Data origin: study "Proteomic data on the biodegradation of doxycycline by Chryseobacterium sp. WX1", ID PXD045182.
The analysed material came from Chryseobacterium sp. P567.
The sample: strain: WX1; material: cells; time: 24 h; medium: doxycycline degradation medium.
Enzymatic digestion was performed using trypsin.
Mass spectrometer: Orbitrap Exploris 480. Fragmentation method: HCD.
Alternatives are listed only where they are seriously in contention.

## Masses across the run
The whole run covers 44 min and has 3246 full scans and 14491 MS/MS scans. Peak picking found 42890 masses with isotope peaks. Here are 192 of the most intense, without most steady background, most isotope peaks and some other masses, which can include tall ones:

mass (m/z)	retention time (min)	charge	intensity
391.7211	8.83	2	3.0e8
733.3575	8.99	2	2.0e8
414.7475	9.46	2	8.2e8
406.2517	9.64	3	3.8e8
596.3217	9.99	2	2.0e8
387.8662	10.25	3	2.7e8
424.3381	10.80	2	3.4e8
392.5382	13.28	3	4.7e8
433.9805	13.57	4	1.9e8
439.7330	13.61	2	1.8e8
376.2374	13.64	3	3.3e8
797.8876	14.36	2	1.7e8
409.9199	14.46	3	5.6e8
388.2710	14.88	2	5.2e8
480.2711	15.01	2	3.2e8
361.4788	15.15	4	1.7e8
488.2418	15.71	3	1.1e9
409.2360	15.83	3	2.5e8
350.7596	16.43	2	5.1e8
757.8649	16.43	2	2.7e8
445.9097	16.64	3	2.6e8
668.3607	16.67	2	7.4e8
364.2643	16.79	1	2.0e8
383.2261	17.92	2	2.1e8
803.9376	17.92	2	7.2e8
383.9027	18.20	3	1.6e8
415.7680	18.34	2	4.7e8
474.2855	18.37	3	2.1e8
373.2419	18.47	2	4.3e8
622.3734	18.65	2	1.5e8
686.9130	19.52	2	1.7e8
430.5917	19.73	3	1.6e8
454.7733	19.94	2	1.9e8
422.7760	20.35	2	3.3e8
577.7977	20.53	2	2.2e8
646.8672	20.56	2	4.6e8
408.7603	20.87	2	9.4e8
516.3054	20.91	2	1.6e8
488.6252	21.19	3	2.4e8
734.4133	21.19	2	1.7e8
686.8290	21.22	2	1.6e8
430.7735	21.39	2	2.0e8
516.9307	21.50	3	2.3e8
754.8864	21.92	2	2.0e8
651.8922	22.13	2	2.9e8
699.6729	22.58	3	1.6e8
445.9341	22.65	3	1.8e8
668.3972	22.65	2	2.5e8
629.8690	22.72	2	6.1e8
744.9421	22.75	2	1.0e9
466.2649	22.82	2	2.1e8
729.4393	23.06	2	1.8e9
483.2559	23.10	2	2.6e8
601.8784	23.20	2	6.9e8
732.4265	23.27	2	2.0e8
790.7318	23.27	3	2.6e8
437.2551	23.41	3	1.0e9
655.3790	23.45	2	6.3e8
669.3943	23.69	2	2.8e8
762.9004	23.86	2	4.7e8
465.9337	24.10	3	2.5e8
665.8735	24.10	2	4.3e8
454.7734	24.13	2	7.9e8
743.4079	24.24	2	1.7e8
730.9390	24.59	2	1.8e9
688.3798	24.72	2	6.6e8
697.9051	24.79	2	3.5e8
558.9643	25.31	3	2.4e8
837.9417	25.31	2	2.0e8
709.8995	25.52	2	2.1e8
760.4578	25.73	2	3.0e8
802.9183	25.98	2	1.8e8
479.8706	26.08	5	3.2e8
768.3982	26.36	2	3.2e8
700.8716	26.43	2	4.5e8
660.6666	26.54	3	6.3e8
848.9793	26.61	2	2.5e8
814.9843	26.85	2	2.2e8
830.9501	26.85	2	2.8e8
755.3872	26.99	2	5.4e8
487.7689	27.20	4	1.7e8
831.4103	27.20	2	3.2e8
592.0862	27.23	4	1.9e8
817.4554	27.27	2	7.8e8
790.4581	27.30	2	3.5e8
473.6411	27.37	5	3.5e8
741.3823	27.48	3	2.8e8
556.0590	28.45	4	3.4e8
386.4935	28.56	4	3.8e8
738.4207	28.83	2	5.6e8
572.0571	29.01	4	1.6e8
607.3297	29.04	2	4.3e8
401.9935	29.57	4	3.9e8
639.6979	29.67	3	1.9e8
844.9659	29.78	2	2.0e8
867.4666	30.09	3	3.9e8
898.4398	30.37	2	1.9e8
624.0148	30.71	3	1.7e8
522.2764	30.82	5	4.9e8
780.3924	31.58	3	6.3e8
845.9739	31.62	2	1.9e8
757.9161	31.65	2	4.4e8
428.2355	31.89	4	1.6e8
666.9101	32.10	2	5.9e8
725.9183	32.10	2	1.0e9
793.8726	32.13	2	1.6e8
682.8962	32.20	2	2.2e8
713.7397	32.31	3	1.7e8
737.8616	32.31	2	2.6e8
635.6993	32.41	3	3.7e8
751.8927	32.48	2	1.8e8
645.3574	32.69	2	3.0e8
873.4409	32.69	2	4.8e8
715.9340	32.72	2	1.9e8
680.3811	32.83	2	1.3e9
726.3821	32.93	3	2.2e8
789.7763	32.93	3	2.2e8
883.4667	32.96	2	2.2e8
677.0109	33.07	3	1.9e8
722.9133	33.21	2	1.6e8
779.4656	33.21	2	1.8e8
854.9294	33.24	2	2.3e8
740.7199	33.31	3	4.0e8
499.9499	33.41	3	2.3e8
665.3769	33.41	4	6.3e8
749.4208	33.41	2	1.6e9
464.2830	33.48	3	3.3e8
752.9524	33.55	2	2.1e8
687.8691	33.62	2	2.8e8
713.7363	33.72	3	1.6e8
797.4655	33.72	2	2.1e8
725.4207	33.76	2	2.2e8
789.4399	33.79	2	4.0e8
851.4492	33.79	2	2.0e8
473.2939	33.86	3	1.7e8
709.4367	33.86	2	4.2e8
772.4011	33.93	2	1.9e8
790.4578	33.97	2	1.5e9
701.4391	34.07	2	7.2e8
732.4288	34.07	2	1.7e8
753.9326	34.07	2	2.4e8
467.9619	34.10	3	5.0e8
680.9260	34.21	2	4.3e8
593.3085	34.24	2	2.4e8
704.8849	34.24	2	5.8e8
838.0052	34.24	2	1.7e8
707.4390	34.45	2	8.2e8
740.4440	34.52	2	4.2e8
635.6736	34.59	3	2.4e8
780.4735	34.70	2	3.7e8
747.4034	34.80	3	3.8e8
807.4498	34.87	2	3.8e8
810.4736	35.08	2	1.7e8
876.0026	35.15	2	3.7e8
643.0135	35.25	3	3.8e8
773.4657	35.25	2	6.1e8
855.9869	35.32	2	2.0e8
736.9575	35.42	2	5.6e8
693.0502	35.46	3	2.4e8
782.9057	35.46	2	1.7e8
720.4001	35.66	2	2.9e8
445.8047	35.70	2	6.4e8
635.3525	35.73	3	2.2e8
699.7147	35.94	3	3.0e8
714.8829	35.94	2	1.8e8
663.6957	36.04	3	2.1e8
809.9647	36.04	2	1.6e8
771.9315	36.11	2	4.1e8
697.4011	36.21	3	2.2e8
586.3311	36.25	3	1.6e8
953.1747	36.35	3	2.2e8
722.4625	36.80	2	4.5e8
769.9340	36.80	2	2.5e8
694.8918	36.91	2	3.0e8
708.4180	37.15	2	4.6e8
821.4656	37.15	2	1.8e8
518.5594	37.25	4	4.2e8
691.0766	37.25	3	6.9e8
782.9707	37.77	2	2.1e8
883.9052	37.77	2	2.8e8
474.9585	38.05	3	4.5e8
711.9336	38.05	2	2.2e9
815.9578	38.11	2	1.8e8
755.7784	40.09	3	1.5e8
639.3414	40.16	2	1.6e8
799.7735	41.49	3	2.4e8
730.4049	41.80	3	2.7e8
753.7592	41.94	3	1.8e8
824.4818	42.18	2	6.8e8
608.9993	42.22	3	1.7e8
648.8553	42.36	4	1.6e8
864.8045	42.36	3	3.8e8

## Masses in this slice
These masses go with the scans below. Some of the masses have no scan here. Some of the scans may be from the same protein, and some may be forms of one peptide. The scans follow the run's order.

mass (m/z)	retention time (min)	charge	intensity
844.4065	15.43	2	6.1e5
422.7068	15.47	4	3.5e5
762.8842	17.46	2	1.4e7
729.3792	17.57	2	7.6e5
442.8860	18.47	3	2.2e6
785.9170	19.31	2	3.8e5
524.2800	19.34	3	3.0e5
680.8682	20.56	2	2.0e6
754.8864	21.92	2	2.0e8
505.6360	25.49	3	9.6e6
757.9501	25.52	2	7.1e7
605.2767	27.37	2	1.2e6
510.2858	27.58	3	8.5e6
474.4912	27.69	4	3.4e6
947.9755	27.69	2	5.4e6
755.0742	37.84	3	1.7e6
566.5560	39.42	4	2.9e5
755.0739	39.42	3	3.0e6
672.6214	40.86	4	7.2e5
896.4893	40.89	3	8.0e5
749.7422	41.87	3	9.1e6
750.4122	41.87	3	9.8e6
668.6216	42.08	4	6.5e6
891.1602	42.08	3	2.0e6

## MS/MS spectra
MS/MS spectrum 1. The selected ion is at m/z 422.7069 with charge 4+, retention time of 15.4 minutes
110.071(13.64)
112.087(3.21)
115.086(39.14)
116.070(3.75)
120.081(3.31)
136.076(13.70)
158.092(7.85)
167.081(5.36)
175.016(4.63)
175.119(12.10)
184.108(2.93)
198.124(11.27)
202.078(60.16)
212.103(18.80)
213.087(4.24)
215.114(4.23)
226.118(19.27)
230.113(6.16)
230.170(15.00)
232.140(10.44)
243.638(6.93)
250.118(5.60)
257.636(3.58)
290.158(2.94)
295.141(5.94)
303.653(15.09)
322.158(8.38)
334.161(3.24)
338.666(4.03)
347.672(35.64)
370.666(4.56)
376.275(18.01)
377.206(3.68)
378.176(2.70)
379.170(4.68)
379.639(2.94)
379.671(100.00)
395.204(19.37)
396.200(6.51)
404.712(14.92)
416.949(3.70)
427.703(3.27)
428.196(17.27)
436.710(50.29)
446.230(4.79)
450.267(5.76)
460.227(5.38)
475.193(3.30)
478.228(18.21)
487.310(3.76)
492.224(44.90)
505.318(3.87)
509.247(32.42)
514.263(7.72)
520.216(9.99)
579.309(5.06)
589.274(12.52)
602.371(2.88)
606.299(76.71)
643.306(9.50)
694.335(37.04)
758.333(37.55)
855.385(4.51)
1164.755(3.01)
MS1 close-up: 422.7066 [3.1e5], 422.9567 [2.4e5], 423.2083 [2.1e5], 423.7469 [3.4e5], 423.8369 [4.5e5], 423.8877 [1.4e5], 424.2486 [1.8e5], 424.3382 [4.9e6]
Fragment annotation: 175.12 y1+; 232.14 y2+; 395.20 y3+; 509.25 y4+; 606.30 y5+; 303.65 y5++; 377.21 b1+; 514.26 b2+; 257.64 b2++; 643.31 b3+; 322.16 b3++; 758.33 b4+; 379.67 b4++; 855.39 b5+; 428.20 b5++; 492.22 b6++; 158.09 y1-NH3+; 215.11 y2-NH3+; 378.18 y3-NH3+; 589.27 y5-NH3+; 295.14 y5-NH3++; 450.27 b2-CH4SO+; 579.31 b3-CH4SO+; 694.34 b4-CH4SO+; 370.67 b4-H2O++; 184.11 internal PN-CO; 198.12 internal PQ-CO; 212.10 internal PN; 213.09 internal DP; 226.12 internal PQ; 110.07 Imm-H; 112.09 Imm-R-NH3; 136.08 Imm-Y; 230.17 intact tag
Top hit: [TMT6plex]-M[Oxidation]HEDPQVPNYGR
Confidence in the match: near certain, 99%

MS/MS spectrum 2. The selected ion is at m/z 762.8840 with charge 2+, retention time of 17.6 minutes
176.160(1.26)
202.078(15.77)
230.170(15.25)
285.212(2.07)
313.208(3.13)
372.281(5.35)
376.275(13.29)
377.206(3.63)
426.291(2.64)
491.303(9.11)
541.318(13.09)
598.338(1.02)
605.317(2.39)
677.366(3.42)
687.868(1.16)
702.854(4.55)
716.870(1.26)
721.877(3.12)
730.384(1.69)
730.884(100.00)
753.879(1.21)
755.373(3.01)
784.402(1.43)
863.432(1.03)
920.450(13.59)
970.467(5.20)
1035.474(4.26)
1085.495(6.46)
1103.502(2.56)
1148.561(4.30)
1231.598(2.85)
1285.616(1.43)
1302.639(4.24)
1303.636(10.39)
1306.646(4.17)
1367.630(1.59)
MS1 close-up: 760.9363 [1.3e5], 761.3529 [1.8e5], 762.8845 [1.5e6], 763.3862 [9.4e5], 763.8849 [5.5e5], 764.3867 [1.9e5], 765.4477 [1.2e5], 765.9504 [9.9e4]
Fragment annotation: 376.28 y1+; 491.30 y2+; 677.37 y4+; 863.43 y6+; 920.45 y7+; 1035.47 y8+; 1148.56 y9+; 377.21 b1+; 605.32 b3+; 426.29 b2-CH4SO+; 541.32 b3-CH4SO+; 598.34 b4-CH4SO+; 784.40 b6-CH4SO+; 970.47 b8-CH4SO+; 1085.50 b9-CH4SO+; 730.88 p-CH4SO++; 753.88 p-H2O++; 230.17 intact tag
Top hit: [TMT6plex]-M[Oxidation]IDGGEADDK[TMT6plex]
Confidence in the match: near certain, 99%

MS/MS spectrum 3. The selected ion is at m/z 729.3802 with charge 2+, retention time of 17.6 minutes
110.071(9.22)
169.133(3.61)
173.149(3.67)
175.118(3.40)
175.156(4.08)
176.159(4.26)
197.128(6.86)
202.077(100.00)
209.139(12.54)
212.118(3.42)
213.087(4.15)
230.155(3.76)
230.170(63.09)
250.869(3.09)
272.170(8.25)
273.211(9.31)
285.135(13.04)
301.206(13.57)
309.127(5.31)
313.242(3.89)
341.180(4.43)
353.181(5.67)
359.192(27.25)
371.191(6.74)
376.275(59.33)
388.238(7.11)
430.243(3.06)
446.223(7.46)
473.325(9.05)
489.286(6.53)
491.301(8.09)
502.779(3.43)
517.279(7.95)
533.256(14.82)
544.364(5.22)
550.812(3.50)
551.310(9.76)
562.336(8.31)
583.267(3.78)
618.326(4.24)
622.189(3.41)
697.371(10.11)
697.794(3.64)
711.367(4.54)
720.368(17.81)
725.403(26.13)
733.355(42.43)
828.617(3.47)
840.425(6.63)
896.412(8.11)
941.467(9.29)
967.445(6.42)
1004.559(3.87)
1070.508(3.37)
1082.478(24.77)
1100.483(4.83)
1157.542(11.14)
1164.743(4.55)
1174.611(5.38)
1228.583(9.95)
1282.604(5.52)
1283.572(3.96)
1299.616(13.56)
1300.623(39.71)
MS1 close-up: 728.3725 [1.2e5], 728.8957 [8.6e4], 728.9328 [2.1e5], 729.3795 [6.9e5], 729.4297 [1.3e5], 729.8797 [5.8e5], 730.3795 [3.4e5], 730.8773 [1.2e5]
Fragment annotation: 376.28 y1+; 491.30 y2+; 562.34 y3+; 725.40 y4+; 840.43 y5+; 941.47 y6+; 1070.51 y7+; 1157.54 y8+; 301.21 b1+; 388.24 b2+; 517.28 b3+; 618.33 b4+; 733.36 b5+; 896.41 b6+; 967.45 b7+; 1082.48 b8+; 273.21 a1+; 489.29 a3+; 720.37 p-H2O++; 230.17 intact tag
Top hit: [TMT6plex]-ASQ[Deamidated]TDYAN[Deamidated]K[TMT6plex]
Confidence in the match: near certain, 99%

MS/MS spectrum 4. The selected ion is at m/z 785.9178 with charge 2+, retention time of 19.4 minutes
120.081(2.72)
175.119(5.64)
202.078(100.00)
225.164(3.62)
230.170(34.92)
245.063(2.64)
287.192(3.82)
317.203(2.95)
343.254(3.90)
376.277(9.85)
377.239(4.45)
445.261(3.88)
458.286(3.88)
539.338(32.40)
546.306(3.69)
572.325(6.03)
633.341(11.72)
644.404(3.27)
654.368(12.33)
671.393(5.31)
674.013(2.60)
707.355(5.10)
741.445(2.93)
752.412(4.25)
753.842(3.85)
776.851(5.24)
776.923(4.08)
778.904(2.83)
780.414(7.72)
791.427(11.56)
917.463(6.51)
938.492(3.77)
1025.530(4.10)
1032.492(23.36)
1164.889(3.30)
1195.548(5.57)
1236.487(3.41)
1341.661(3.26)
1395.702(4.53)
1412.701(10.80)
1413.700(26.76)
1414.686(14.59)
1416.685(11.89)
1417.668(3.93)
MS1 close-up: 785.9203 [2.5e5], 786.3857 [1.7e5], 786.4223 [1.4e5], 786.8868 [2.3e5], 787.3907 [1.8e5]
Fragment annotation: 376.28 y1+; 539.34 y2+; 654.37 y3+; 791.43 y4+; 938.49 y5+; 1025.53 y6+; 287.19 b1+; 445.26 b3+; 546.31 b4+; 633.34 b5+; 780.41 b6+; 917.46 b7+; 1032.49 b8+; 1195.55 b9+; 752.41 a6+; 776.92 p-H2O++; 120.08 Imm-F; 230.17 intact tag
Top hit: [TMT6plex]-GSATSFHDYK[TMT6plex]
Confidence in the match: near certain, 99%

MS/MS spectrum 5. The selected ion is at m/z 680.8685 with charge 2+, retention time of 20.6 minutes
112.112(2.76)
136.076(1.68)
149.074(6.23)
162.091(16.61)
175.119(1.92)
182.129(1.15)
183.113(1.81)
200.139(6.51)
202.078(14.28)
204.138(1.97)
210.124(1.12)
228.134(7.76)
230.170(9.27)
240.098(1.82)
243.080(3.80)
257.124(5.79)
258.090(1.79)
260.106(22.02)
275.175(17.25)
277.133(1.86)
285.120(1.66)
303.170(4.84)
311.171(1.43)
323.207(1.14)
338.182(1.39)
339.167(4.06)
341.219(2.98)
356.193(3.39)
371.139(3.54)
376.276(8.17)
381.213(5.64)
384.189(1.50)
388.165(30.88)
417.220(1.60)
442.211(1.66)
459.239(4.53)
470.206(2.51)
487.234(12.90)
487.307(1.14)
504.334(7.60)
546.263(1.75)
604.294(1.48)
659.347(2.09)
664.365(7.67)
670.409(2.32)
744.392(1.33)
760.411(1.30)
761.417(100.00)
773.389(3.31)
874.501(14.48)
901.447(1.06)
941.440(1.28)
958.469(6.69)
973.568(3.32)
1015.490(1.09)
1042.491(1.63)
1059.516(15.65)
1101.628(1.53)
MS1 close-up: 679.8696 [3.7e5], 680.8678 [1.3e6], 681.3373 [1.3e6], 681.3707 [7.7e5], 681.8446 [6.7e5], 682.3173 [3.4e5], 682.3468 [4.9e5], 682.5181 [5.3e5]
Fragment annotation: 376.28 y1+; 504.33 y2+; 664.37 y3+; 761.42 y4+; 381.21 y4++; 874.50 y5+; 973.57 y6+; 1101.63 y7+; 260.11 b2+; 388.17 b3+; 487.23 b4+; 487.31 y2-NH3+; 744.39 y4-NH3+; 243.08 b2-NH3+; 371.14 b3-NH3+; 470.21 b4-NH3+; 459.24 a4+; 200.14 internal QV-CO; 228.13 internal QV; 257.12 internal QQ; 258.09 internal PC[Carbamidomethyl]; 341.22 internal QVI; 356.19 internal QQV; 230.17 intact tag
Top hit: MQQVIPC[Carbamidomethyl]QK[TMT6plex]
Confidence in the match: near certain, 99%

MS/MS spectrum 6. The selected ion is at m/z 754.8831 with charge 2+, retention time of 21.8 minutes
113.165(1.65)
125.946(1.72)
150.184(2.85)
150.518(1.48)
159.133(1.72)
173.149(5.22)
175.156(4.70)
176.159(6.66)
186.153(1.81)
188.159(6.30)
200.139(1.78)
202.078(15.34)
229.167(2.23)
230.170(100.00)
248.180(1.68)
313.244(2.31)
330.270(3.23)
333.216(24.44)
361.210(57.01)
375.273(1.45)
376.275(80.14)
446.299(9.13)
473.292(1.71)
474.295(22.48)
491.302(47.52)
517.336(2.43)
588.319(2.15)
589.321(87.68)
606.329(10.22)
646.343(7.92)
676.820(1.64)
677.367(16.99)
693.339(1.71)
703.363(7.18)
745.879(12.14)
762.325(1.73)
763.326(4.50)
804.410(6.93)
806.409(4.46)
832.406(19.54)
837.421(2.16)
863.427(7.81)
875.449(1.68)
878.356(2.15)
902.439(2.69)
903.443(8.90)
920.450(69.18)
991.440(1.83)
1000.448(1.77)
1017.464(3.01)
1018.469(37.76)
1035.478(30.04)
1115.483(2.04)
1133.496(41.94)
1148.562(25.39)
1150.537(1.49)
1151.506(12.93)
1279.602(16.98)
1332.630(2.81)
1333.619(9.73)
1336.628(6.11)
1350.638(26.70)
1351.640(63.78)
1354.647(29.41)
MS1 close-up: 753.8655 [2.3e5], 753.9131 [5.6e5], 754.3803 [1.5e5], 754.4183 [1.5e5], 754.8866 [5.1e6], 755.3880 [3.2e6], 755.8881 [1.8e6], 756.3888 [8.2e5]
Compared with scan 2, the neutral mass is about 16.00 Da lighter. Recurring here: scan 2's y1+, y2+, y4+, y6+, y7+, y8+ and y9+. Shifted by that mass: scan 2's b1+ to 361.21, b3+ to 589.32.
Fragment annotation: 376.28 y1+; 491.30 y2+; 606.33 y3+; 677.37 y4+; 806.41 y5+; 863.43 y6+; 920.45 y7+; 1035.48 y8+; 1148.56 y9+; 361.21 b1+; 474.30 b2+; 589.32 b3+; 646.34 b4+; 703.36 b5+; 832.41 b6+; 903.44 b7+; 1018.47 b8+; 1133.50 b9+; 473.29 y2-H2O+; 588.32 y3-H2O+; 902.44 y7-H2O+; 1017.46 y8-H2O+; 1115.48 b9-H2O+; 333.22 a1+; 446.30 a2+; 804.41 a6+; 875.45 a7+; 745.88 p-H2O++; 230.17 intact tag
Top hit: [TMT6plex]-MIDGGEADDK[TMT6plex]
Confidence in the match: near certain, 99%

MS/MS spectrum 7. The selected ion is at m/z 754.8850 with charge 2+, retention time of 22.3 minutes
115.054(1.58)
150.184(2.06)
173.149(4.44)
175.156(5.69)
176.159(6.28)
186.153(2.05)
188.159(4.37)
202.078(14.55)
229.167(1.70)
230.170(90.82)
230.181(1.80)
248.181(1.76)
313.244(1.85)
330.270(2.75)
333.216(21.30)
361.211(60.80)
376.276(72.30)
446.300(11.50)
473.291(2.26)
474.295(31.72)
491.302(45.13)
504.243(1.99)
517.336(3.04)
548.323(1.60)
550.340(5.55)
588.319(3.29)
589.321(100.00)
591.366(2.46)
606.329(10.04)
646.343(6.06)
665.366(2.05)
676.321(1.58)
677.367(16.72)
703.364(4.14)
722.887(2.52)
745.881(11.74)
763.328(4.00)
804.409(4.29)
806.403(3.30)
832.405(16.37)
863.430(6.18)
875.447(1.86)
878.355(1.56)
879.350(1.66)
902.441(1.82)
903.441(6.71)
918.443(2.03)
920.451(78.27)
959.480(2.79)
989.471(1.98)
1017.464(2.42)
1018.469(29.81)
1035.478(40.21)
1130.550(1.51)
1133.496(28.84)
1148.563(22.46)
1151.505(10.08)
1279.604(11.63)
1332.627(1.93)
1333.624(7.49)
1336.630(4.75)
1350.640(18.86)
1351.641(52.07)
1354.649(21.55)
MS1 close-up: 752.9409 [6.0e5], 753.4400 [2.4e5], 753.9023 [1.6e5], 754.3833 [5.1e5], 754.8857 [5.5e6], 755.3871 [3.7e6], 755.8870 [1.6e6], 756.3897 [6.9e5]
Same precursor as scan 6. Shared peaks include that scan's y2+, y3+, y4+, y5+, y6+, y7+, y8+ and y9+.
Fragment annotation: 376.28 y1+; 491.30 y2+; 606.33 y3+; 677.37 y4+; 806.40 y5+; 863.43 y6+; 920.45 y7+; 1035.48 y8+; 1148.56 y9+; 361.21 b1+; 474.30 b2+; 589.32 b3+; 646.34 b4+; 703.36 b5+; 832.41 b6+; 903.44 b7+; 1018.47 b8+; 1133.50 b9+; 473.29 y2-H2O+; 588.32 y3-H2O+; 902.44 y7-H2O+; 1017.46 y8-H2O+; 1130.55 y9-H2O+; 333.22 a1+; 446.30 a2+; 804.41 a6+; 875.45 a7+; 745.88 p-H2O++; 230.17 intact tag
Top hit: [TMT6plex]-MIDGGEADDK[TMT6plex]
Confidence in the match: near certain, 99%

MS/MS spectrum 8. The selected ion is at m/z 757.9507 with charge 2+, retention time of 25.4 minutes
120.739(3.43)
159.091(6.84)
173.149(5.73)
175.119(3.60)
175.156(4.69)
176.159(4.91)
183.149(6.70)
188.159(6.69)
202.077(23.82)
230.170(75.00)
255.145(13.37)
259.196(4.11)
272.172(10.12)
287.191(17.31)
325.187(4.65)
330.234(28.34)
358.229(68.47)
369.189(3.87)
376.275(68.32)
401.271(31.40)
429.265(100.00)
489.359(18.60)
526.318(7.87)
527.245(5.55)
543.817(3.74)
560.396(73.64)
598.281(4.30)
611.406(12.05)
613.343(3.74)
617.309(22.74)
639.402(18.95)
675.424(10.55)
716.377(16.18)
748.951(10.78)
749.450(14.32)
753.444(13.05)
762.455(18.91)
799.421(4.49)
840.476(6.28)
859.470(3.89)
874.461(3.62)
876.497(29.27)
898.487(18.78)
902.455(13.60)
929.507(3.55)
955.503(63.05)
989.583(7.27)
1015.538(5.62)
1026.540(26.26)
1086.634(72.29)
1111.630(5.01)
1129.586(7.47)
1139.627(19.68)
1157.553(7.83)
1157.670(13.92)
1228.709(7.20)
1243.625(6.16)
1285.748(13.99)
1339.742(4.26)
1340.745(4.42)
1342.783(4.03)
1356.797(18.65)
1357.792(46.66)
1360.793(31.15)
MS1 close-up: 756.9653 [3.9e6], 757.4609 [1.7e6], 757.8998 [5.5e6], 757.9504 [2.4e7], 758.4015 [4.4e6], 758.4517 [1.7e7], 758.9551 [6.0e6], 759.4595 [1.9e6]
Fragment annotation: 376.28 y1+; 489.36 y2+; 560.40 y3+; 675.42 y4+; 762.46 y5+; 876.50 y6+; 989.58 y7+; 1086.63 y8+; 543.82 y8++; 1157.67 y9+; 1228.71 y10+; 287.19 b1+; 358.23 b2+; 429.27 b3+; 526.32 b4+; 639.40 b5+; 753.44 b6+; 840.48 b7+; 955.50 b8+; 1026.54 b9+; 1139.63 b10+; 859.47 y6-NH3+; 259.20 a1+; 330.23 a2+; 401.27 a3+; 611.41 a5+; 1111.63 a10+; 748.95 p-H2O++; 325.19 internal PIN; 527.25 internal PINSD; 598.28 internal PINSDA; 230.17 intact tag; 749.45 p-H2O++ isotope
Top hit: [TMT6plex]-GAAPINSDAIK[TMT6plex]
Confidence in the match: near certain, 99%

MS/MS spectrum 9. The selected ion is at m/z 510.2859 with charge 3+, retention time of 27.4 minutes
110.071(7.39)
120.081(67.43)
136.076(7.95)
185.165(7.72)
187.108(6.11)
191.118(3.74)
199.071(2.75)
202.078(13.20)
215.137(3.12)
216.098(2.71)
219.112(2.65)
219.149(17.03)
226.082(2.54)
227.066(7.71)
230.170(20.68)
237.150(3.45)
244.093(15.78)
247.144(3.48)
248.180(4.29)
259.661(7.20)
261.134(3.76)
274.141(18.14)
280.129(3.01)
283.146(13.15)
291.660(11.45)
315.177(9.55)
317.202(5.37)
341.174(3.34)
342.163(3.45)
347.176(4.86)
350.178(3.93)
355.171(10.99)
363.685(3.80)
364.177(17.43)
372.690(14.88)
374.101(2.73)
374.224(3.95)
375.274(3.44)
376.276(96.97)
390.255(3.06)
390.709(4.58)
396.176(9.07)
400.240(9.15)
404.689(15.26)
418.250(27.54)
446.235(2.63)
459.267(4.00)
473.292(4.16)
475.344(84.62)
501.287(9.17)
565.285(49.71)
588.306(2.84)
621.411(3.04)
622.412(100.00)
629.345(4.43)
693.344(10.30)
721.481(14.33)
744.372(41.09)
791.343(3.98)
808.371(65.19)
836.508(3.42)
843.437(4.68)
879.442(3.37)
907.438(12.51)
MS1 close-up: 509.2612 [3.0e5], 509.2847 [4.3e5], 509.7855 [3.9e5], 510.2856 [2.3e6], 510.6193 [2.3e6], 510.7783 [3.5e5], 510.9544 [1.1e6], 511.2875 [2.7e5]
Fragment annotation: 376.28 y1+; 475.34 y2+; 622.41 y3+; 721.48 y4+; 836.51 y5+; 317.20 b1+; 418.25 b2+; 565.29 b3+; 693.34 b4+; 808.37 b5+; 907.44 b6+; 400.24 b2-H2O+; 501.29 b3-CH4SO+; 629.35 b4-CH4SO+; 744.37 b5-CH4SO+; 791.34 b5-NH3+; 843.44 b6-CH4SO+; 390.26 a2+; 879.44 a6+; 216.10 internal QD-CO; 219.15 internal VF-CO; 244.09 internal QD; 247.14 internal VF; 120.08 Imm-F; 230.17 intact tag
Top hit: [TMT6plex]-STM[Oxidation]QDVFVK[TMT6plex]
Confidence in the match: near certain, 99%

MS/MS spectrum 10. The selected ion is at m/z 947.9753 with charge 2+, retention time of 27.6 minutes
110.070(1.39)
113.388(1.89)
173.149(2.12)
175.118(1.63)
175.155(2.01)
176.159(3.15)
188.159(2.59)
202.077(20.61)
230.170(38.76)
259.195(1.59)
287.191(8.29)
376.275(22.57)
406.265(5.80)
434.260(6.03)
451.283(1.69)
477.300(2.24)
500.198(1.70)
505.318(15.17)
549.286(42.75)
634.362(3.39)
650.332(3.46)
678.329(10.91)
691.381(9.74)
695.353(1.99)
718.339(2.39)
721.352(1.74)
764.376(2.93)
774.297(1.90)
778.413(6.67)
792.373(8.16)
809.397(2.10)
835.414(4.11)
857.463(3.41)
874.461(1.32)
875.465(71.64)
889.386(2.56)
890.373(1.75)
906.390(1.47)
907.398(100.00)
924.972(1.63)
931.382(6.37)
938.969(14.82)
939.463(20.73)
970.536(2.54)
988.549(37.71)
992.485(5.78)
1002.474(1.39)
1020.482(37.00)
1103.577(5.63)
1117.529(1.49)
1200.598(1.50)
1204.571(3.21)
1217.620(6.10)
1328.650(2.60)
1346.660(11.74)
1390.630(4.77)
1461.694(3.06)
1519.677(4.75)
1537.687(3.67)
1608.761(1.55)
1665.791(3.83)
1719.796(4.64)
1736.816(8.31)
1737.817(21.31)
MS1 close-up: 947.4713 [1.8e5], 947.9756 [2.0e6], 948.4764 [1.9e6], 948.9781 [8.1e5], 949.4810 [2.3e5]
Fragment annotation: 376.28 y1+; 505.32 y2+; 634.36 y3+; 691.38 y4+; 778.41 y5+; 875.47 y6+; 988.55 y7+; 1103.58 y8+; 1217.62 y9+; 1346.66 y10+; 1461.69 y11+; 1608.76 y12+; 287.19 b1+; 434.26 b2+; 549.29 b3+; 678.33 b4+; 792.37 b5+; 907.40 b6+; 1020.48 b7+; 1117.53 b8+; 1204.57 b9+; 1390.63 b11+; 1519.68 b12+; 857.46 y6-H2O+; 970.54 y7-H2O+; 1200.60 y9-NH3+; 1328.65 y10-H2O+; 889.39 b6-H2O+; 890.37 b6-NH3+; 1002.47 b7-H2O+; 259.20 a1+; 406.27 a2+; 650.33 a4+; 764.38 a5+; 992.49 a7+; 938.97 p-H2O++; 939.46 p-NH3++; 500.20 internal PSGEE; 230.17 intact tag
Top hit: [TMT6plex]-GFDENDLPSGEEK[TMT6plex]
Confidence in the match: near certain, 99%

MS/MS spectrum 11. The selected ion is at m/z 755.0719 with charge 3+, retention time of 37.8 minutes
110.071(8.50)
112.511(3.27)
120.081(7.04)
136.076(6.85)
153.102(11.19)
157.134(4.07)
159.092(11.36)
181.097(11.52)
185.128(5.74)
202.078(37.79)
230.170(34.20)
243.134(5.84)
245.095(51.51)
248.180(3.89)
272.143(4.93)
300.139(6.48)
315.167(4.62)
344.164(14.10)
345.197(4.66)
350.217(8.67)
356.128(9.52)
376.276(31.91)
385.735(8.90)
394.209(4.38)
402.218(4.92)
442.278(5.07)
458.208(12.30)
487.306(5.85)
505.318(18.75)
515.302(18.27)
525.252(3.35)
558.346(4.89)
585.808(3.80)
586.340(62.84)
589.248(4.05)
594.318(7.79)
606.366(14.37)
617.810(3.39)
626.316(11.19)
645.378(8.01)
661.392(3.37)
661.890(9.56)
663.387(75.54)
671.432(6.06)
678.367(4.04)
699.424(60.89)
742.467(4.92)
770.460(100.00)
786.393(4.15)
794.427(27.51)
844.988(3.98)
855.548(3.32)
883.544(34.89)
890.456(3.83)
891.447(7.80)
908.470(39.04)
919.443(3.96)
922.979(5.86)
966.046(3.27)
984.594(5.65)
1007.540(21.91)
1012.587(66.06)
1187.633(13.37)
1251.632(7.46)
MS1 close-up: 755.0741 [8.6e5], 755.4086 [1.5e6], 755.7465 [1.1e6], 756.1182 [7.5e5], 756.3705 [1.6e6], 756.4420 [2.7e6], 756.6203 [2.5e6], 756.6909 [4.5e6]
Fragment annotation: 376.28 y1+; 505.32 y2+; 606.37 y3+; 663.39 y4+; 794.43 y5+; 908.47 y6+; 1007.54 y7+; 1251.63 y9+; 626.32 y9++; 345.20 b1+; 402.22 b2+; 515.30 b3+; 586.34 b4+; 699.42 b5+; 770.46 b6+; 883.54 b7+; 1012.59 b8+; 645.38 y4-H2O+; 890.46 y6-H2O+; 891.45 y6-NH3+; 1187.63 y9-CH4SO+; 594.32 y9-CH4SO++; 617.81 y9-NH3++; 487.31 a3+; 558.35 a4+; 671.43 a5+; 742.47 a6+; 855.55 a7+; 984.59 a8+; 157.13 internal LA-CO; 185.13 internal LA; 243.13 internal IE; 245.10 internal PM[Oxidation]; 344.16 internal PM[Oxidation]V; 458.21 internal PM[Oxidation]VN; 589.25 internal PM[Oxidation]VNM; 230.17 intact tag
Top hit: [TMT6plex]-DGLAIAIEPM[Oxidation]VNMGTEK[TMT6plex]
Confidence in the match: near certain, 99%

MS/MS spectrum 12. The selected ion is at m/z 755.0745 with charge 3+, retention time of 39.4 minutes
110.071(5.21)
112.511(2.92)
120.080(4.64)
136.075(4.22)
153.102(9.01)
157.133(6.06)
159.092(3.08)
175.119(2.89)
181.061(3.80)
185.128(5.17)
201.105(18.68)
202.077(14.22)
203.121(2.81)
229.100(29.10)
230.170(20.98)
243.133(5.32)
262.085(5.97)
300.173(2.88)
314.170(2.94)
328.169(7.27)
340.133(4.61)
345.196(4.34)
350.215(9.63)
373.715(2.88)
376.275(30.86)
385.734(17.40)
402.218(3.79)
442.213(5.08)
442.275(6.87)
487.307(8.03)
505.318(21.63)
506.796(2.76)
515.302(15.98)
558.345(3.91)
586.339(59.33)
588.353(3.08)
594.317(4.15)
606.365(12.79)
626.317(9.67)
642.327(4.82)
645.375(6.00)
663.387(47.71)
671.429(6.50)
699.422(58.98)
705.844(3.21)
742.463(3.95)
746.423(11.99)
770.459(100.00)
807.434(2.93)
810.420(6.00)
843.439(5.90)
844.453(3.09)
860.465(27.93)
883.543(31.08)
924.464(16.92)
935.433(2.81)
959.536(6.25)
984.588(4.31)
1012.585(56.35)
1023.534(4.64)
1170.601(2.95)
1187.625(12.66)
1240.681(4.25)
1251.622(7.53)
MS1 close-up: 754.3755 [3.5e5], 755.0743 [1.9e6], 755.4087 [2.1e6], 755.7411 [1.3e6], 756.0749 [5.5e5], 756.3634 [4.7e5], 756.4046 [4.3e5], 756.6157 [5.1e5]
The same precursor as scan 11, but 2 min later. A modification may sit on another residue here, which would move the fragments between the two sites. Recurring here: that scan's b7+, b8+, y1+, y2+, y3+, y4+, y9+ and y9++.
Fragment annotation: 376.28 y1+; 505.32 y2+; 606.37 y3+; 663.39 y4+; 810.42 y5+; 924.46 y6+; 1023.53 y7+; 1251.62 y9+; 626.32 y9++; 345.20 b1+; 402.22 b2+; 515.30 b3+; 586.34 b4+; 699.42 b5+; 770.46 b6+; 883.54 b7+; 1012.59 b8+; 1240.68 b10+; 588.35 y3-H2O+; 645.38 y4-H2O+; 746.42 y5-CH4SO+; 860.47 y6-CH4SO+; 959.54 y7-CH4SO+; 1187.63 y9-CH4SO+; 594.32 y9-CH4SO++; 487.31 a3+; 558.35 a4+; 671.43 a5+; 742.46 a6+; 984.59 a8+; 157.13 internal LA-CO; 185.13 internal LA; 201.11 internal PM-CO; 229.10 internal PM; 243.13 internal IE; 262.09 internal NM[Oxidation]; 314.17 internal AIE; 328.17 internal PMV; 442.21 internal PMVN; 230.17 intact tag
Top hit: [TMT6plex]-DGLAIAIEPMVNM[Oxidation]GTEK[TMT6plex]
Confidence in the match: near certain, 99%

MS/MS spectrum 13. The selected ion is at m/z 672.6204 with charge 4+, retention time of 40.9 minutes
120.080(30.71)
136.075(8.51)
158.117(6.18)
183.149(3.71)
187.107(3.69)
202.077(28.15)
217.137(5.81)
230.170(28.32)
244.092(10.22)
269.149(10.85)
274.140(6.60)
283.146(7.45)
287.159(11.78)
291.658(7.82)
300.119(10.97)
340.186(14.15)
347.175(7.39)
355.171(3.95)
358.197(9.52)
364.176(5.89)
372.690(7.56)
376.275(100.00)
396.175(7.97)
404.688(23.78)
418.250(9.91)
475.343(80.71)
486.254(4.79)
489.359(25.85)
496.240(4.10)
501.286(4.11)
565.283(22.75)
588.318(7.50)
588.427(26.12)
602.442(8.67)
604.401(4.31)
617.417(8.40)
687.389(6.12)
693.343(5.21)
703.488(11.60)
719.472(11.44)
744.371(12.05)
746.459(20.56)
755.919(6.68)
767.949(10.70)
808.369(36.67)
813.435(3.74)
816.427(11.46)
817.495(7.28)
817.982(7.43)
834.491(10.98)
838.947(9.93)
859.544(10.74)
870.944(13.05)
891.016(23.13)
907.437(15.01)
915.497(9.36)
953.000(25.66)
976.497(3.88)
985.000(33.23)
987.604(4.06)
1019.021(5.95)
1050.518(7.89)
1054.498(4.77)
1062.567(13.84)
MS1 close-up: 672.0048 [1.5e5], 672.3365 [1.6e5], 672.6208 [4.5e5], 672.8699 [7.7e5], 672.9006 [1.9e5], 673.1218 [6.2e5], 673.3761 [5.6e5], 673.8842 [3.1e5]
Against scan 9, this peptide measures about 1158.62 Da heavier. Shared peaks include scan 9's b2+, b3+, b4+, b5+, b6+, y1+ and y2+.
Fragment annotation: 376.28 y1+; 475.34 y2+; 588.43 y3+; 719.47 y4+; 834.49 y5+; 767.95 y9++; 891.02 y11++; 418.25 b2+; 565.28 b3+; 693.34 b4+; 808.37 b5+; 907.44 b6+; 1054.50 b7+; 755.92 b9++; 813.44 b10++; 870.94 b11++; 985.00 b13++; 1050.52 b14++; 501.29 b3-CH4SO+; 744.37 b5-CH4SO+; 976.50 b13-NH3++; 244.09 internal QD; 588.32 internal K[TMT6plex]DD; 604.40 internal FVK[TMT6plex]; 687.39 internal VK[TMT6plex]DD; 120.08 Imm-F; 230.17 intact tag
Top hit: [TMT6plex]-STM[Oxidation]QDVFVK[TMT6plex]DDIDMLVK[TMT6plex]
Confidence in the match: near certain, 99%

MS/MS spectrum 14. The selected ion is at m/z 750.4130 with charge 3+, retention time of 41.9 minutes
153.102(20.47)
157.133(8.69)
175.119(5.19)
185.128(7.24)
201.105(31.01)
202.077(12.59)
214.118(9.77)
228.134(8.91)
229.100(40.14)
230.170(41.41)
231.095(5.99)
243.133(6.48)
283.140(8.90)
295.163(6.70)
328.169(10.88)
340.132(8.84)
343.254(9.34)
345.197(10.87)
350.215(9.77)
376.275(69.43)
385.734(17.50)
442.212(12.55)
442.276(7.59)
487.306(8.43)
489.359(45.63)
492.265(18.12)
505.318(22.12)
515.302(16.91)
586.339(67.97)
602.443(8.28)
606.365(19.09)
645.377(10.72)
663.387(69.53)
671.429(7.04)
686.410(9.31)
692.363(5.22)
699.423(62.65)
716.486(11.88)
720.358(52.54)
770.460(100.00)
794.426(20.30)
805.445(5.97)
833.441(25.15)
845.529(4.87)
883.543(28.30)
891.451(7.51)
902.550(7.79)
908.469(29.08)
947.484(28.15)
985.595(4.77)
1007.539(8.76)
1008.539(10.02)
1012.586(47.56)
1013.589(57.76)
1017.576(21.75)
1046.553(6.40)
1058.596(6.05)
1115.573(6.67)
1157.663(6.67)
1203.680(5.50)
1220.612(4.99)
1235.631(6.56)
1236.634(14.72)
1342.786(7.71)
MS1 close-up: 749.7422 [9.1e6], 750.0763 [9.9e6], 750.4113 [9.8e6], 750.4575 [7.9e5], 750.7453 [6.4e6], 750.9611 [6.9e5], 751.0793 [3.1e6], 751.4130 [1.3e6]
Fragment annotation: 376.28 y1+; 505.32 y2+; 606.37 y3+; 663.39 y4+; 794.43 y5+; 908.47 y6+; 1007.54 y7+; 1235.63 y9+; 345.20 b1+; 515.30 b3+; 586.34 b4+; 699.42 b5+; 770.46 b6+; 883.54 b7+; 1012.59 b8+; 645.38 y4-H2O+; 891.45 y6-NH3+; 487.31 a3+; 671.43 a5+; 157.13 internal LA-CO; 185.13 internal LA; 201.11 internal PM-CO; 214.12 internal VN; 229.10 internal PM; 231.10 internal TE; 243.13 internal IE; 328.17 internal PMV; 442.21 internal PMVN; 230.17 intact tag; 1008.54 y7+ isotope; 1013.59 b8+ isotope; 1236.63 y9+ isotope
Top hit: [TMT6plex]-DGLAIAIEPMVNMGTEK[TMT6plex] as its M+2 isotope
Confidence in the match: near certain, 99%

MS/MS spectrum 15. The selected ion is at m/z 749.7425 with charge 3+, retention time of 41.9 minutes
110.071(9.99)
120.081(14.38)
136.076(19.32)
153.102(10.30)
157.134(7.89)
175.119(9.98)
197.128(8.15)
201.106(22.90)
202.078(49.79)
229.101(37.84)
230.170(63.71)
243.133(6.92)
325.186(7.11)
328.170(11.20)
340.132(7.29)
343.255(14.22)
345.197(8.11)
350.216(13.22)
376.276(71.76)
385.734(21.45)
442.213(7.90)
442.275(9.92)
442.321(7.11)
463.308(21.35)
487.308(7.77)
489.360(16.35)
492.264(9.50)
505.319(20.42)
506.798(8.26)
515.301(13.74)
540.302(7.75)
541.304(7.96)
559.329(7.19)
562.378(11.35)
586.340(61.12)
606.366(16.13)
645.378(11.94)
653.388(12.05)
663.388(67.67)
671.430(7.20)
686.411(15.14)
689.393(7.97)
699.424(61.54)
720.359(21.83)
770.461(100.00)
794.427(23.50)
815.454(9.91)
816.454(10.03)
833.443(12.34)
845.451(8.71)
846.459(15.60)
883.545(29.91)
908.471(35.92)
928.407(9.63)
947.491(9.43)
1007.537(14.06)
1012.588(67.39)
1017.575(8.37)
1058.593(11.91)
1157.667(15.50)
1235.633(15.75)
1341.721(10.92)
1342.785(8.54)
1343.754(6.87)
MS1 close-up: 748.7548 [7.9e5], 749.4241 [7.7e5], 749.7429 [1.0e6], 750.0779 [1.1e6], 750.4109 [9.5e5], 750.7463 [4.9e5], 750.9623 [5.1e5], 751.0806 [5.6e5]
Against scan 11, the neutral mass is about 15.99 Da lighter. The peaks in common include scan 11's b8+, y1+, y2+, y3+, y4+, y5+, y6+ and y7+. Moved by the same mass: scan 11's y9+ to 1235.63.
Fragment annotation: 376.28 y1+; 505.32 y2+; 606.37 y3+; 663.39 y4+; 794.43 y5+; 908.47 y6+; 1007.54 y7+; 1235.63 y9+; 345.20 b1+; 515.30 b3+; 586.34 b4+; 699.42 b5+; 770.46 b6+; 883.55 b7+; 1012.59 b8+; 645.38 y4-H2O+; 487.31 a3+; 671.43 a5+; 201.11 internal PM-CO; 229.10 internal PM; 243.13 internal IE; 328.17 internal PMV; 442.21 internal PMVN; 230.17 intact tag
Top hit: [TMT6plex]-DGLAIAIEPMVNMGTEK[TMT6plex]
Confidence in the match: near certain, 99%

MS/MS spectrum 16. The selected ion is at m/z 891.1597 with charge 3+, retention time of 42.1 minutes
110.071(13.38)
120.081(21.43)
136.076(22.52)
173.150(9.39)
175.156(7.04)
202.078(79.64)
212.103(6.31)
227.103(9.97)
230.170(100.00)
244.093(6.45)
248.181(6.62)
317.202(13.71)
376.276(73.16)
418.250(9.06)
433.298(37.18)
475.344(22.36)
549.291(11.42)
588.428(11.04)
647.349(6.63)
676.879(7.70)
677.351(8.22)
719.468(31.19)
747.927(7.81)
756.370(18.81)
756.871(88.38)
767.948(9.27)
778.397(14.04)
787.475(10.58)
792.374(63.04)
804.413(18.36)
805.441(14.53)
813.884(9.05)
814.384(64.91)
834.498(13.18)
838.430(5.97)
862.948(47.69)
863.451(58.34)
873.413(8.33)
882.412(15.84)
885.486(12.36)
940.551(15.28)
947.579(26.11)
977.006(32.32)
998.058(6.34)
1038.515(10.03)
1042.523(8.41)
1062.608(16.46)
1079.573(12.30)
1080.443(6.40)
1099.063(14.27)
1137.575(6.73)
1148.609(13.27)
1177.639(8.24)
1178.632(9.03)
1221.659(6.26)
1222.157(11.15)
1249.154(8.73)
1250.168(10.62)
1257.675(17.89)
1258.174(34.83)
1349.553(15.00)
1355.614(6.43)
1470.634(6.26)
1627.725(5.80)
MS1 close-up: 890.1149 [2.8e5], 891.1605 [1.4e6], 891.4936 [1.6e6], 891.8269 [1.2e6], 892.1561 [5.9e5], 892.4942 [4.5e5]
Relative to scan 13, this peptide measures about 16.00 Da lighter. Shared peaks include scan 13's b2+, y1+, y2+, y3+, y4+, y5+ and y9++. Shifted by that mass, divided by the ion's charge: that scan's b3+ to 549.29, b4+ to 677.35, b5+ to 792.37, b7+ to 1038.52, b9++ to 747.93.
Fragment annotation: 376.28 y1+; 475.34 y2+; 588.43 y3+; 719.47 y4+; 834.50 y5+; 947.58 y6+; 1062.61 y7+; 1177.64 y8+; 767.95 y9++; 940.55 y12++; 998.06 y13++; 317.20 b1+; 418.25 b2+; 549.29 b3+; 677.35 b4+; 792.37 b5+; 1038.52 b7+; 1137.58 b8+; 747.93 b9++; 805.44 b10++; 862.95 b11++; 977.01 b13++; 1042.52 b14++; 1099.06 b15++; 1148.61 b16++; 885.49 p-NH3+++; 244.09 internal QD; 120.08 Imm-F; 230.17 intact tag; 863.45 b11++ isotope; 1178.63 y8+ isotope
Top hit: [TMT6plex]-STMQDVFVK[TMT6plex]DDIDMLVK[TMT6plex]
Confidence in the match: near certain, 99%

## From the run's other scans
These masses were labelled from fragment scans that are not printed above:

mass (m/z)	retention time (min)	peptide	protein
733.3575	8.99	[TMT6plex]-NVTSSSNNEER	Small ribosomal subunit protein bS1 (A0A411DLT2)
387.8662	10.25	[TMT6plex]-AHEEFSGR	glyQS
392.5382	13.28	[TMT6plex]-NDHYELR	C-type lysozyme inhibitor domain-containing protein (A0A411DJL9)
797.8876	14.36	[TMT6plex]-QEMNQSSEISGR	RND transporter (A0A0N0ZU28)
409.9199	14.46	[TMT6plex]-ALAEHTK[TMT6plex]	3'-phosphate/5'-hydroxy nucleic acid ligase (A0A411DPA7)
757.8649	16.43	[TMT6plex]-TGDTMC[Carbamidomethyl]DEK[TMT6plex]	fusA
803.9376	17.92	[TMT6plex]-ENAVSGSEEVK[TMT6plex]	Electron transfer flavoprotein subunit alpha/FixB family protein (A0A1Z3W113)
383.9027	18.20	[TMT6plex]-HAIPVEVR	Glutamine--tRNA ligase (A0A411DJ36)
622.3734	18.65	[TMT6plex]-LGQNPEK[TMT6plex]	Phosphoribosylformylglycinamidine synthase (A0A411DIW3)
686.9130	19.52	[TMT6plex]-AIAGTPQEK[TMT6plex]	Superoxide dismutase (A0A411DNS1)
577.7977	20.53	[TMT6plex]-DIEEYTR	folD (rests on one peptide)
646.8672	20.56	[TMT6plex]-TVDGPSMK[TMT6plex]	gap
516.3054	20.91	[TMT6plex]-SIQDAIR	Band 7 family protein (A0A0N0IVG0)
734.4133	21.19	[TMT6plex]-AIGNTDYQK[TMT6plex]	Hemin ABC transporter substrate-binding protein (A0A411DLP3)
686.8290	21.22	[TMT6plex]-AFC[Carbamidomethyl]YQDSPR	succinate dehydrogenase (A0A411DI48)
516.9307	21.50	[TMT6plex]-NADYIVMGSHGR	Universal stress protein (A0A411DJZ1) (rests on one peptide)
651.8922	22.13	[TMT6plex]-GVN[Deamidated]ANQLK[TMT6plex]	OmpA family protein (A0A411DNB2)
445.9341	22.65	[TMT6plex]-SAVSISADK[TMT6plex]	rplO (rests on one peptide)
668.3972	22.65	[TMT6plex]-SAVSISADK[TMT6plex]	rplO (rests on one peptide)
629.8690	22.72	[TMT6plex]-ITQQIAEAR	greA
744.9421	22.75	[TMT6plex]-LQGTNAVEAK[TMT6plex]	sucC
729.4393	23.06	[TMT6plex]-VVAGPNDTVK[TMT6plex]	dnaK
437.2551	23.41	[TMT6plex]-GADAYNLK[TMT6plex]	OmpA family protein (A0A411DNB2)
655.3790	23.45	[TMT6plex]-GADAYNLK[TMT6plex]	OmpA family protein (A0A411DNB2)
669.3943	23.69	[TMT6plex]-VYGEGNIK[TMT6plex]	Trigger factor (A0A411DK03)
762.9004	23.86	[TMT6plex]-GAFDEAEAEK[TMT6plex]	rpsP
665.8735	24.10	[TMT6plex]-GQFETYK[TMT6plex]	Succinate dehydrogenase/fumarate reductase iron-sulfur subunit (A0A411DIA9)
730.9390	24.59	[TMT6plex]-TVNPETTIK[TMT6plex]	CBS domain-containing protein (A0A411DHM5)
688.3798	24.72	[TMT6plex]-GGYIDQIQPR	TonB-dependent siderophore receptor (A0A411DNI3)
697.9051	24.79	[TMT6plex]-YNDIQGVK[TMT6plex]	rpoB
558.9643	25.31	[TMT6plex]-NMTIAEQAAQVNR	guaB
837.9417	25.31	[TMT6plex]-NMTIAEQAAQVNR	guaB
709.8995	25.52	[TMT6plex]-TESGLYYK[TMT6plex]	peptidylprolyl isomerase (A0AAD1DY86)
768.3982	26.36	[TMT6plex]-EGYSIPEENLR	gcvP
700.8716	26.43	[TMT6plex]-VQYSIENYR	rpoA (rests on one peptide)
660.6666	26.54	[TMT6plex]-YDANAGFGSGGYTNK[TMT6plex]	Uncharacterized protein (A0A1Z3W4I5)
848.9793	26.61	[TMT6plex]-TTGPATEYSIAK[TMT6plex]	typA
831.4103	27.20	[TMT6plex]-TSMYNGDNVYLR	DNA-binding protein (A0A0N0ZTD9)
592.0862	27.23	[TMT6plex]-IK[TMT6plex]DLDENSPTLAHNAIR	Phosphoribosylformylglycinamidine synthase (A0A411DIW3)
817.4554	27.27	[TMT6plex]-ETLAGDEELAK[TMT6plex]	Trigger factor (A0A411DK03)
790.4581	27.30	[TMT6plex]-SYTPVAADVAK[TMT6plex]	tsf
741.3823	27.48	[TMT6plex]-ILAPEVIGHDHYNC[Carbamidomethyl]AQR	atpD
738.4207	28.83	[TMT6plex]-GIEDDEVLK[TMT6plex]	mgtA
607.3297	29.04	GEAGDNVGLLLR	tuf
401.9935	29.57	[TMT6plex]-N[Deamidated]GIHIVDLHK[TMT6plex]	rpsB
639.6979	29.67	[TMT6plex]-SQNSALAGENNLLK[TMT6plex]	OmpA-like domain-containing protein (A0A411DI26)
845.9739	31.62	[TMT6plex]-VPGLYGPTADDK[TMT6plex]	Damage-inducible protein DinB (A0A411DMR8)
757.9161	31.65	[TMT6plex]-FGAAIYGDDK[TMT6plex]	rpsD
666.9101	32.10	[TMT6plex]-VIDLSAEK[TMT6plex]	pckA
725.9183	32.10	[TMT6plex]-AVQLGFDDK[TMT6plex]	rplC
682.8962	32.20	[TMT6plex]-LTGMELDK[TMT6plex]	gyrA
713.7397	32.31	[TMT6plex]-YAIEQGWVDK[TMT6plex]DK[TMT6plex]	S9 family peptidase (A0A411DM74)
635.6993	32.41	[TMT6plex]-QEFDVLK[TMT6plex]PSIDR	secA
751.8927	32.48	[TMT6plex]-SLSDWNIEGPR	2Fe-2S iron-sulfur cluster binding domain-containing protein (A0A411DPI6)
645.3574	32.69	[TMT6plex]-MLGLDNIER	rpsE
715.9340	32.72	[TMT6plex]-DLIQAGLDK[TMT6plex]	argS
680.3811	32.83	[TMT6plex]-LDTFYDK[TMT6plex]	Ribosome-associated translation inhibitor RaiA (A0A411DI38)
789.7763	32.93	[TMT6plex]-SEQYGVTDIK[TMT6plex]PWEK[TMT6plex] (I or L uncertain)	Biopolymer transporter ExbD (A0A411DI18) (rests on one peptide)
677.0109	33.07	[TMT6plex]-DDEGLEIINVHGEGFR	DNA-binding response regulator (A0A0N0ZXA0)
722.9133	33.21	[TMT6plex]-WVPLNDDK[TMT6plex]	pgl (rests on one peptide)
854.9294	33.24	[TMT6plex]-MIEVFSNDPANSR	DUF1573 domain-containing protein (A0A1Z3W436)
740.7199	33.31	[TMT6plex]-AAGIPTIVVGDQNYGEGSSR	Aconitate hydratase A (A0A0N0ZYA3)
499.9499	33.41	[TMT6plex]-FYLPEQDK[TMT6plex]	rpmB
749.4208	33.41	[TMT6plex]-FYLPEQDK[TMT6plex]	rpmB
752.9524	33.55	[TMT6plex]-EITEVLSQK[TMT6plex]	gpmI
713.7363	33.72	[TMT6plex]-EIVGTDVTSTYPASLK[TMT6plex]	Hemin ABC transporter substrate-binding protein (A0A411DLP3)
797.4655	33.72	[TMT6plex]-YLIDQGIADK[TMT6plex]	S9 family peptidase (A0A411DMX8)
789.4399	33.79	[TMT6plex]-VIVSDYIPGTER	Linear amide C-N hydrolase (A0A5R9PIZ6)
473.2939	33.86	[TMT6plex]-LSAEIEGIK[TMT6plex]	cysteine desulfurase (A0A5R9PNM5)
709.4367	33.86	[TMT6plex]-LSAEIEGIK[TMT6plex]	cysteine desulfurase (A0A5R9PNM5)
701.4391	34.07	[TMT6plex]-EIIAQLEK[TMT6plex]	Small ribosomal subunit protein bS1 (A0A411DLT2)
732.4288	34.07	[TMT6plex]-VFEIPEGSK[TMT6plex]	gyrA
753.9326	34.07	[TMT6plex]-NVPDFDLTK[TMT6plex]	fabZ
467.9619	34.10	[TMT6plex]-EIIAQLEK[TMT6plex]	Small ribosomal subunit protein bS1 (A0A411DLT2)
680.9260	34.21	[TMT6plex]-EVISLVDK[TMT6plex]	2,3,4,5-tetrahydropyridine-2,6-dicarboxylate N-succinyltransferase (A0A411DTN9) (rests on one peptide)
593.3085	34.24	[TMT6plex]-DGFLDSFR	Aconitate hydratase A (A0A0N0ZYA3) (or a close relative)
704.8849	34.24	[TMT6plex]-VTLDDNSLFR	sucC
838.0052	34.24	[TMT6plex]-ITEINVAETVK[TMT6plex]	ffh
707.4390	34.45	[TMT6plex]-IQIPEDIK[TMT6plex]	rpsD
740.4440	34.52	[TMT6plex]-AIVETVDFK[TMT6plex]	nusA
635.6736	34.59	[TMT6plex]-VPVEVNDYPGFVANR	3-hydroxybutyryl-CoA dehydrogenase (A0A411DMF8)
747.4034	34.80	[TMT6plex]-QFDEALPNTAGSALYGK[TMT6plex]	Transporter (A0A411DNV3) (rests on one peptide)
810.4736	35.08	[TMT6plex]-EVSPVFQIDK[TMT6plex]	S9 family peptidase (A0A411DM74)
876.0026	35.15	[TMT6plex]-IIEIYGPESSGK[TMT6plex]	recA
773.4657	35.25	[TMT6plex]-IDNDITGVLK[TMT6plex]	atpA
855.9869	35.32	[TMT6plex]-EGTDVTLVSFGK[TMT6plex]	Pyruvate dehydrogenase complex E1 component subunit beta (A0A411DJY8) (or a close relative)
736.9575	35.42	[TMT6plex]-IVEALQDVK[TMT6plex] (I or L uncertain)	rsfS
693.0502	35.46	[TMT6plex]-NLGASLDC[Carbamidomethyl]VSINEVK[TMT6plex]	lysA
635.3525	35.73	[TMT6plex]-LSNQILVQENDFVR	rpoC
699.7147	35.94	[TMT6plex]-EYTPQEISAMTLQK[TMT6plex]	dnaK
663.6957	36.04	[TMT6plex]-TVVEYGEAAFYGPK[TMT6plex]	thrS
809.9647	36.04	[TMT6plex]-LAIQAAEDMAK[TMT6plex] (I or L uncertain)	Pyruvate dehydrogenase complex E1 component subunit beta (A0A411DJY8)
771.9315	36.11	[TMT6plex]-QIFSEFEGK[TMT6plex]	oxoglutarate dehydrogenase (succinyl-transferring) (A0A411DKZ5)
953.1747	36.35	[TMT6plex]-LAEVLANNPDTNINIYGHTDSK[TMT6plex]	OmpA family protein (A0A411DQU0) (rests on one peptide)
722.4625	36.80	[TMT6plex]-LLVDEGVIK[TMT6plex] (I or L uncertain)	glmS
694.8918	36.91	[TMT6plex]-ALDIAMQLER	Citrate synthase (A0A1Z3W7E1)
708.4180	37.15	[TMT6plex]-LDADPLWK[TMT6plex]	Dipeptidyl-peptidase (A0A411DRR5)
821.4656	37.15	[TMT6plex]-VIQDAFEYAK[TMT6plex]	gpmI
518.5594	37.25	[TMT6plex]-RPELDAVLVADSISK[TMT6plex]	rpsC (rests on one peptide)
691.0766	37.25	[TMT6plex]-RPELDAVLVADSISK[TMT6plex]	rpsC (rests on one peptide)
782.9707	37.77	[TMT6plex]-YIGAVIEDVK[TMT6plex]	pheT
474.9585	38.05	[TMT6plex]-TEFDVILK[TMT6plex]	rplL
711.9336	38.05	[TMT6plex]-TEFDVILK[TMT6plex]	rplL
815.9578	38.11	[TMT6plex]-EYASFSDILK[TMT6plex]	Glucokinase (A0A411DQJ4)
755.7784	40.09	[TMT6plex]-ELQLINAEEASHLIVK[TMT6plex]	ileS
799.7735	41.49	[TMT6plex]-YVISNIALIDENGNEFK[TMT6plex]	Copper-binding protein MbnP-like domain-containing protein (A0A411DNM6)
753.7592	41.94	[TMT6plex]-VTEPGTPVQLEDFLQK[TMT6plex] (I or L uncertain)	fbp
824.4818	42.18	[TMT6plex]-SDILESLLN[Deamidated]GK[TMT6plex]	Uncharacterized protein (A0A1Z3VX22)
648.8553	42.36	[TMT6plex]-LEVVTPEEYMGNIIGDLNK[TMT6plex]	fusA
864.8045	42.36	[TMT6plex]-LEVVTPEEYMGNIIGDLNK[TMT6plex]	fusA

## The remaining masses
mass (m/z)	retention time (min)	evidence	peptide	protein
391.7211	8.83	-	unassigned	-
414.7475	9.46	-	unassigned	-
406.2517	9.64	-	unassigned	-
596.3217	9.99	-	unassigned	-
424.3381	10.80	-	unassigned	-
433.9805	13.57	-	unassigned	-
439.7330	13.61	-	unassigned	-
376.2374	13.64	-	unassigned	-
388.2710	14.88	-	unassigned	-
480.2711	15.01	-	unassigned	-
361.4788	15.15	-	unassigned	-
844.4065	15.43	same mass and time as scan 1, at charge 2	[TMT6plex]-M[Oxidation]HEDPQVPNYGR	map
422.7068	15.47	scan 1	[TMT6plex]-M[Oxidation]HEDPQVPNYGR	map
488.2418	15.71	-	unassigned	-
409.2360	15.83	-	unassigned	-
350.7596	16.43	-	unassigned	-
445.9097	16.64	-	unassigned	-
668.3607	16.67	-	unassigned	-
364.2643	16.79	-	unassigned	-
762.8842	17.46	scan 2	[TMT6plex]-M[Oxidation]IDGGEADDK[TMT6plex]	inorganic diphosphatase (A0AAD1DUA9)
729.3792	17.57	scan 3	[TMT6plex]-ASQ[Deamidated]TDYAN[Deamidated]K[TMT6plex]	a variant or close relative of inorganic diphosphatase (A0AAD1DUA9)
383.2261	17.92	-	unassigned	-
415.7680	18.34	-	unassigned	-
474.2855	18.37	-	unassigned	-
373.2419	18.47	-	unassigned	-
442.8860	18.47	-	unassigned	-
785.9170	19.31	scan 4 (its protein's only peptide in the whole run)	[TMT6plex]-GSATSFHDYK[TMT6plex]	AP endonuclease (A0A411DUC6) (rests on one peptide)
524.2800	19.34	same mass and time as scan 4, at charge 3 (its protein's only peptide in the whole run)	[TMT6plex]-GSATSFHDYK[TMT6plex]	AP endonuclease (A0A411DUC6) (rests on one peptide)
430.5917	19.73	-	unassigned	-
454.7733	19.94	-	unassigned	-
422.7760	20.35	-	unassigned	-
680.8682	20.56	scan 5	MQQVIPC[Carbamidomethyl]QK[TMT6plex]	Periplasmic heavy metal sensor (A0A411DS53)
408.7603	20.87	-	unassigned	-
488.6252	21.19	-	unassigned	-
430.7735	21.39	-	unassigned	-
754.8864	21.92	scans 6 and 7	[TMT6plex]-MIDGGEADDK[TMT6plex]	inorganic diphosphatase (A0AAD1DUA9)
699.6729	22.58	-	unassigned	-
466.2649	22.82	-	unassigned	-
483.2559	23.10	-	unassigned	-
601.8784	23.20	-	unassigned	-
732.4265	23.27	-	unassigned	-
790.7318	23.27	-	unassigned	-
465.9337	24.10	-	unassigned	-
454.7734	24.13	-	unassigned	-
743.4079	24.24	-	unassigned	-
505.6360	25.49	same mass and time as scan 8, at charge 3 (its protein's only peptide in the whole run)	[TMT6plex]-GAAPINSDAIK[TMT6plex]	rlmB (rests on one peptide)
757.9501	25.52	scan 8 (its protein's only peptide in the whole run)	[TMT6plex]-GAAPINSDAIK[TMT6plex]	rlmB (rests on one peptide)
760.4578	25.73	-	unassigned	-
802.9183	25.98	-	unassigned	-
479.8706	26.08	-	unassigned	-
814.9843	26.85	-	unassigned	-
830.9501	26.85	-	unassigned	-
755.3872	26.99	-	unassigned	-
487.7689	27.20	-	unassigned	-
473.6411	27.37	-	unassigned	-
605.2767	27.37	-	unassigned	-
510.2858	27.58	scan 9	[TMT6plex]-STM[Oxidation]QDVFVK[TMT6plex]	YceI family protein (A0A411DQK2)
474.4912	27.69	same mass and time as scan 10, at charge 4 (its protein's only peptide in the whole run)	[TMT6plex]-GFDENDLPSGEEK[TMT6plex]	Coproporphyrinogen-III oxidase (A0A0N0IXN5) (rests on one peptide)
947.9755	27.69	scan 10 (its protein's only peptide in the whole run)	[TMT6plex]-GFDENDLPSGEEK[TMT6plex]	Coproporphyrinogen-III oxidase (A0A0N0IXN5) (rests on one peptide)
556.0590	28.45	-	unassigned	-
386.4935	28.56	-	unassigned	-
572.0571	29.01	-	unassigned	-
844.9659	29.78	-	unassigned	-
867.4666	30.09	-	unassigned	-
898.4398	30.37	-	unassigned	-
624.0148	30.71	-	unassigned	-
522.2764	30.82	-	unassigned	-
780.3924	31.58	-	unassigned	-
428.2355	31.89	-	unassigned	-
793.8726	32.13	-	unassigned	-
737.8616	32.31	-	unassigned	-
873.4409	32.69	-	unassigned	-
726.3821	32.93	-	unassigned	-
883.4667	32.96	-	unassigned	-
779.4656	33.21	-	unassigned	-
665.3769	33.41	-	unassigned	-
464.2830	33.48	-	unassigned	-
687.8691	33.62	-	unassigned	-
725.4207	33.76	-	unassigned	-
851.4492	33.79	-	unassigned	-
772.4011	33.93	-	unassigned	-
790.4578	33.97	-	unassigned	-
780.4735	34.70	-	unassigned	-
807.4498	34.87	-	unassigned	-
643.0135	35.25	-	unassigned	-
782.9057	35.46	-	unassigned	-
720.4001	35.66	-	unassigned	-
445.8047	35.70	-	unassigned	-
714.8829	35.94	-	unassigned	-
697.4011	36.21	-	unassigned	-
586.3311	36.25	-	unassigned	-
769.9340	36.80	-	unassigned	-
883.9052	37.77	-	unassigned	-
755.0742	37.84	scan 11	[TMT6plex]-DGLAIAIEPM[Oxidation]VNMGTEK[TMT6plex]	a variant or close relative of map
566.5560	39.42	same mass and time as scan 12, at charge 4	[TMT6plex]-DGLAIAIEPMVNM[Oxidation]GTEK[TMT6plex]	a variant or close relative of map
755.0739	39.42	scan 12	[TMT6plex]-DGLAIAIEPMVNM[Oxidation]GTEK[TMT6plex]	a variant or close relative of map
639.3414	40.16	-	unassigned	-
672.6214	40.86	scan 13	[TMT6plex]-STM[Oxidation]QDVFVK[TMT6plex]DDIDMLVK[TMT6plex]	YceI family protein (A0A411DQK2)
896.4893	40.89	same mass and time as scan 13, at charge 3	[TMT6plex]-STM[Oxidation]QDVFVK[TMT6plex]DDIDMLVK[TMT6plex]	YceI family protein (A0A411DQK2)
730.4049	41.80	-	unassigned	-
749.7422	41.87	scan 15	[TMT6plex]-DGLAIAIEPMVNMGTEK[TMT6plex]	a variant or close relative of map
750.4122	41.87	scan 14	[TMT6plex]-DGLAIAIEPMVNMGTEK[TMT6plex] as its M+2 isotope	a variant or close relative of map
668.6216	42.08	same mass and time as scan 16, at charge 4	[TMT6plex]-STMQDVFVK[TMT6plex]DDIDMLVK[TMT6plex]	YceI family protein (A0A411DQK2)
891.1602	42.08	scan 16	[TMT6plex]-STMQDVFVK[TMT6plex]DDIDMLVK[TMT6plex]	YceI family protein (A0A411DQK2)
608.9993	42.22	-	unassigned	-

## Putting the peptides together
- Scans 1, 11, 12, 14 and 15: 2 peptides of Methionine aminopeptidase (map, A0A1Z3VZG4, Chryseobacterium indologenes) or of its close relatives.
- Scans 2, 3, 6 and 7: 2 peptides of inorganic diphosphatase (EG352_02005, A0AAD1DUA9, Chryseobacterium indologenes) or of its close relatives.
- Scans 9, 13 and 16: 2 peptides of YceI family protein (EU348_16200, A0A411DQK2, Chryseobacterium indologenes). These scans cover residues 168-184 of its 188 residues.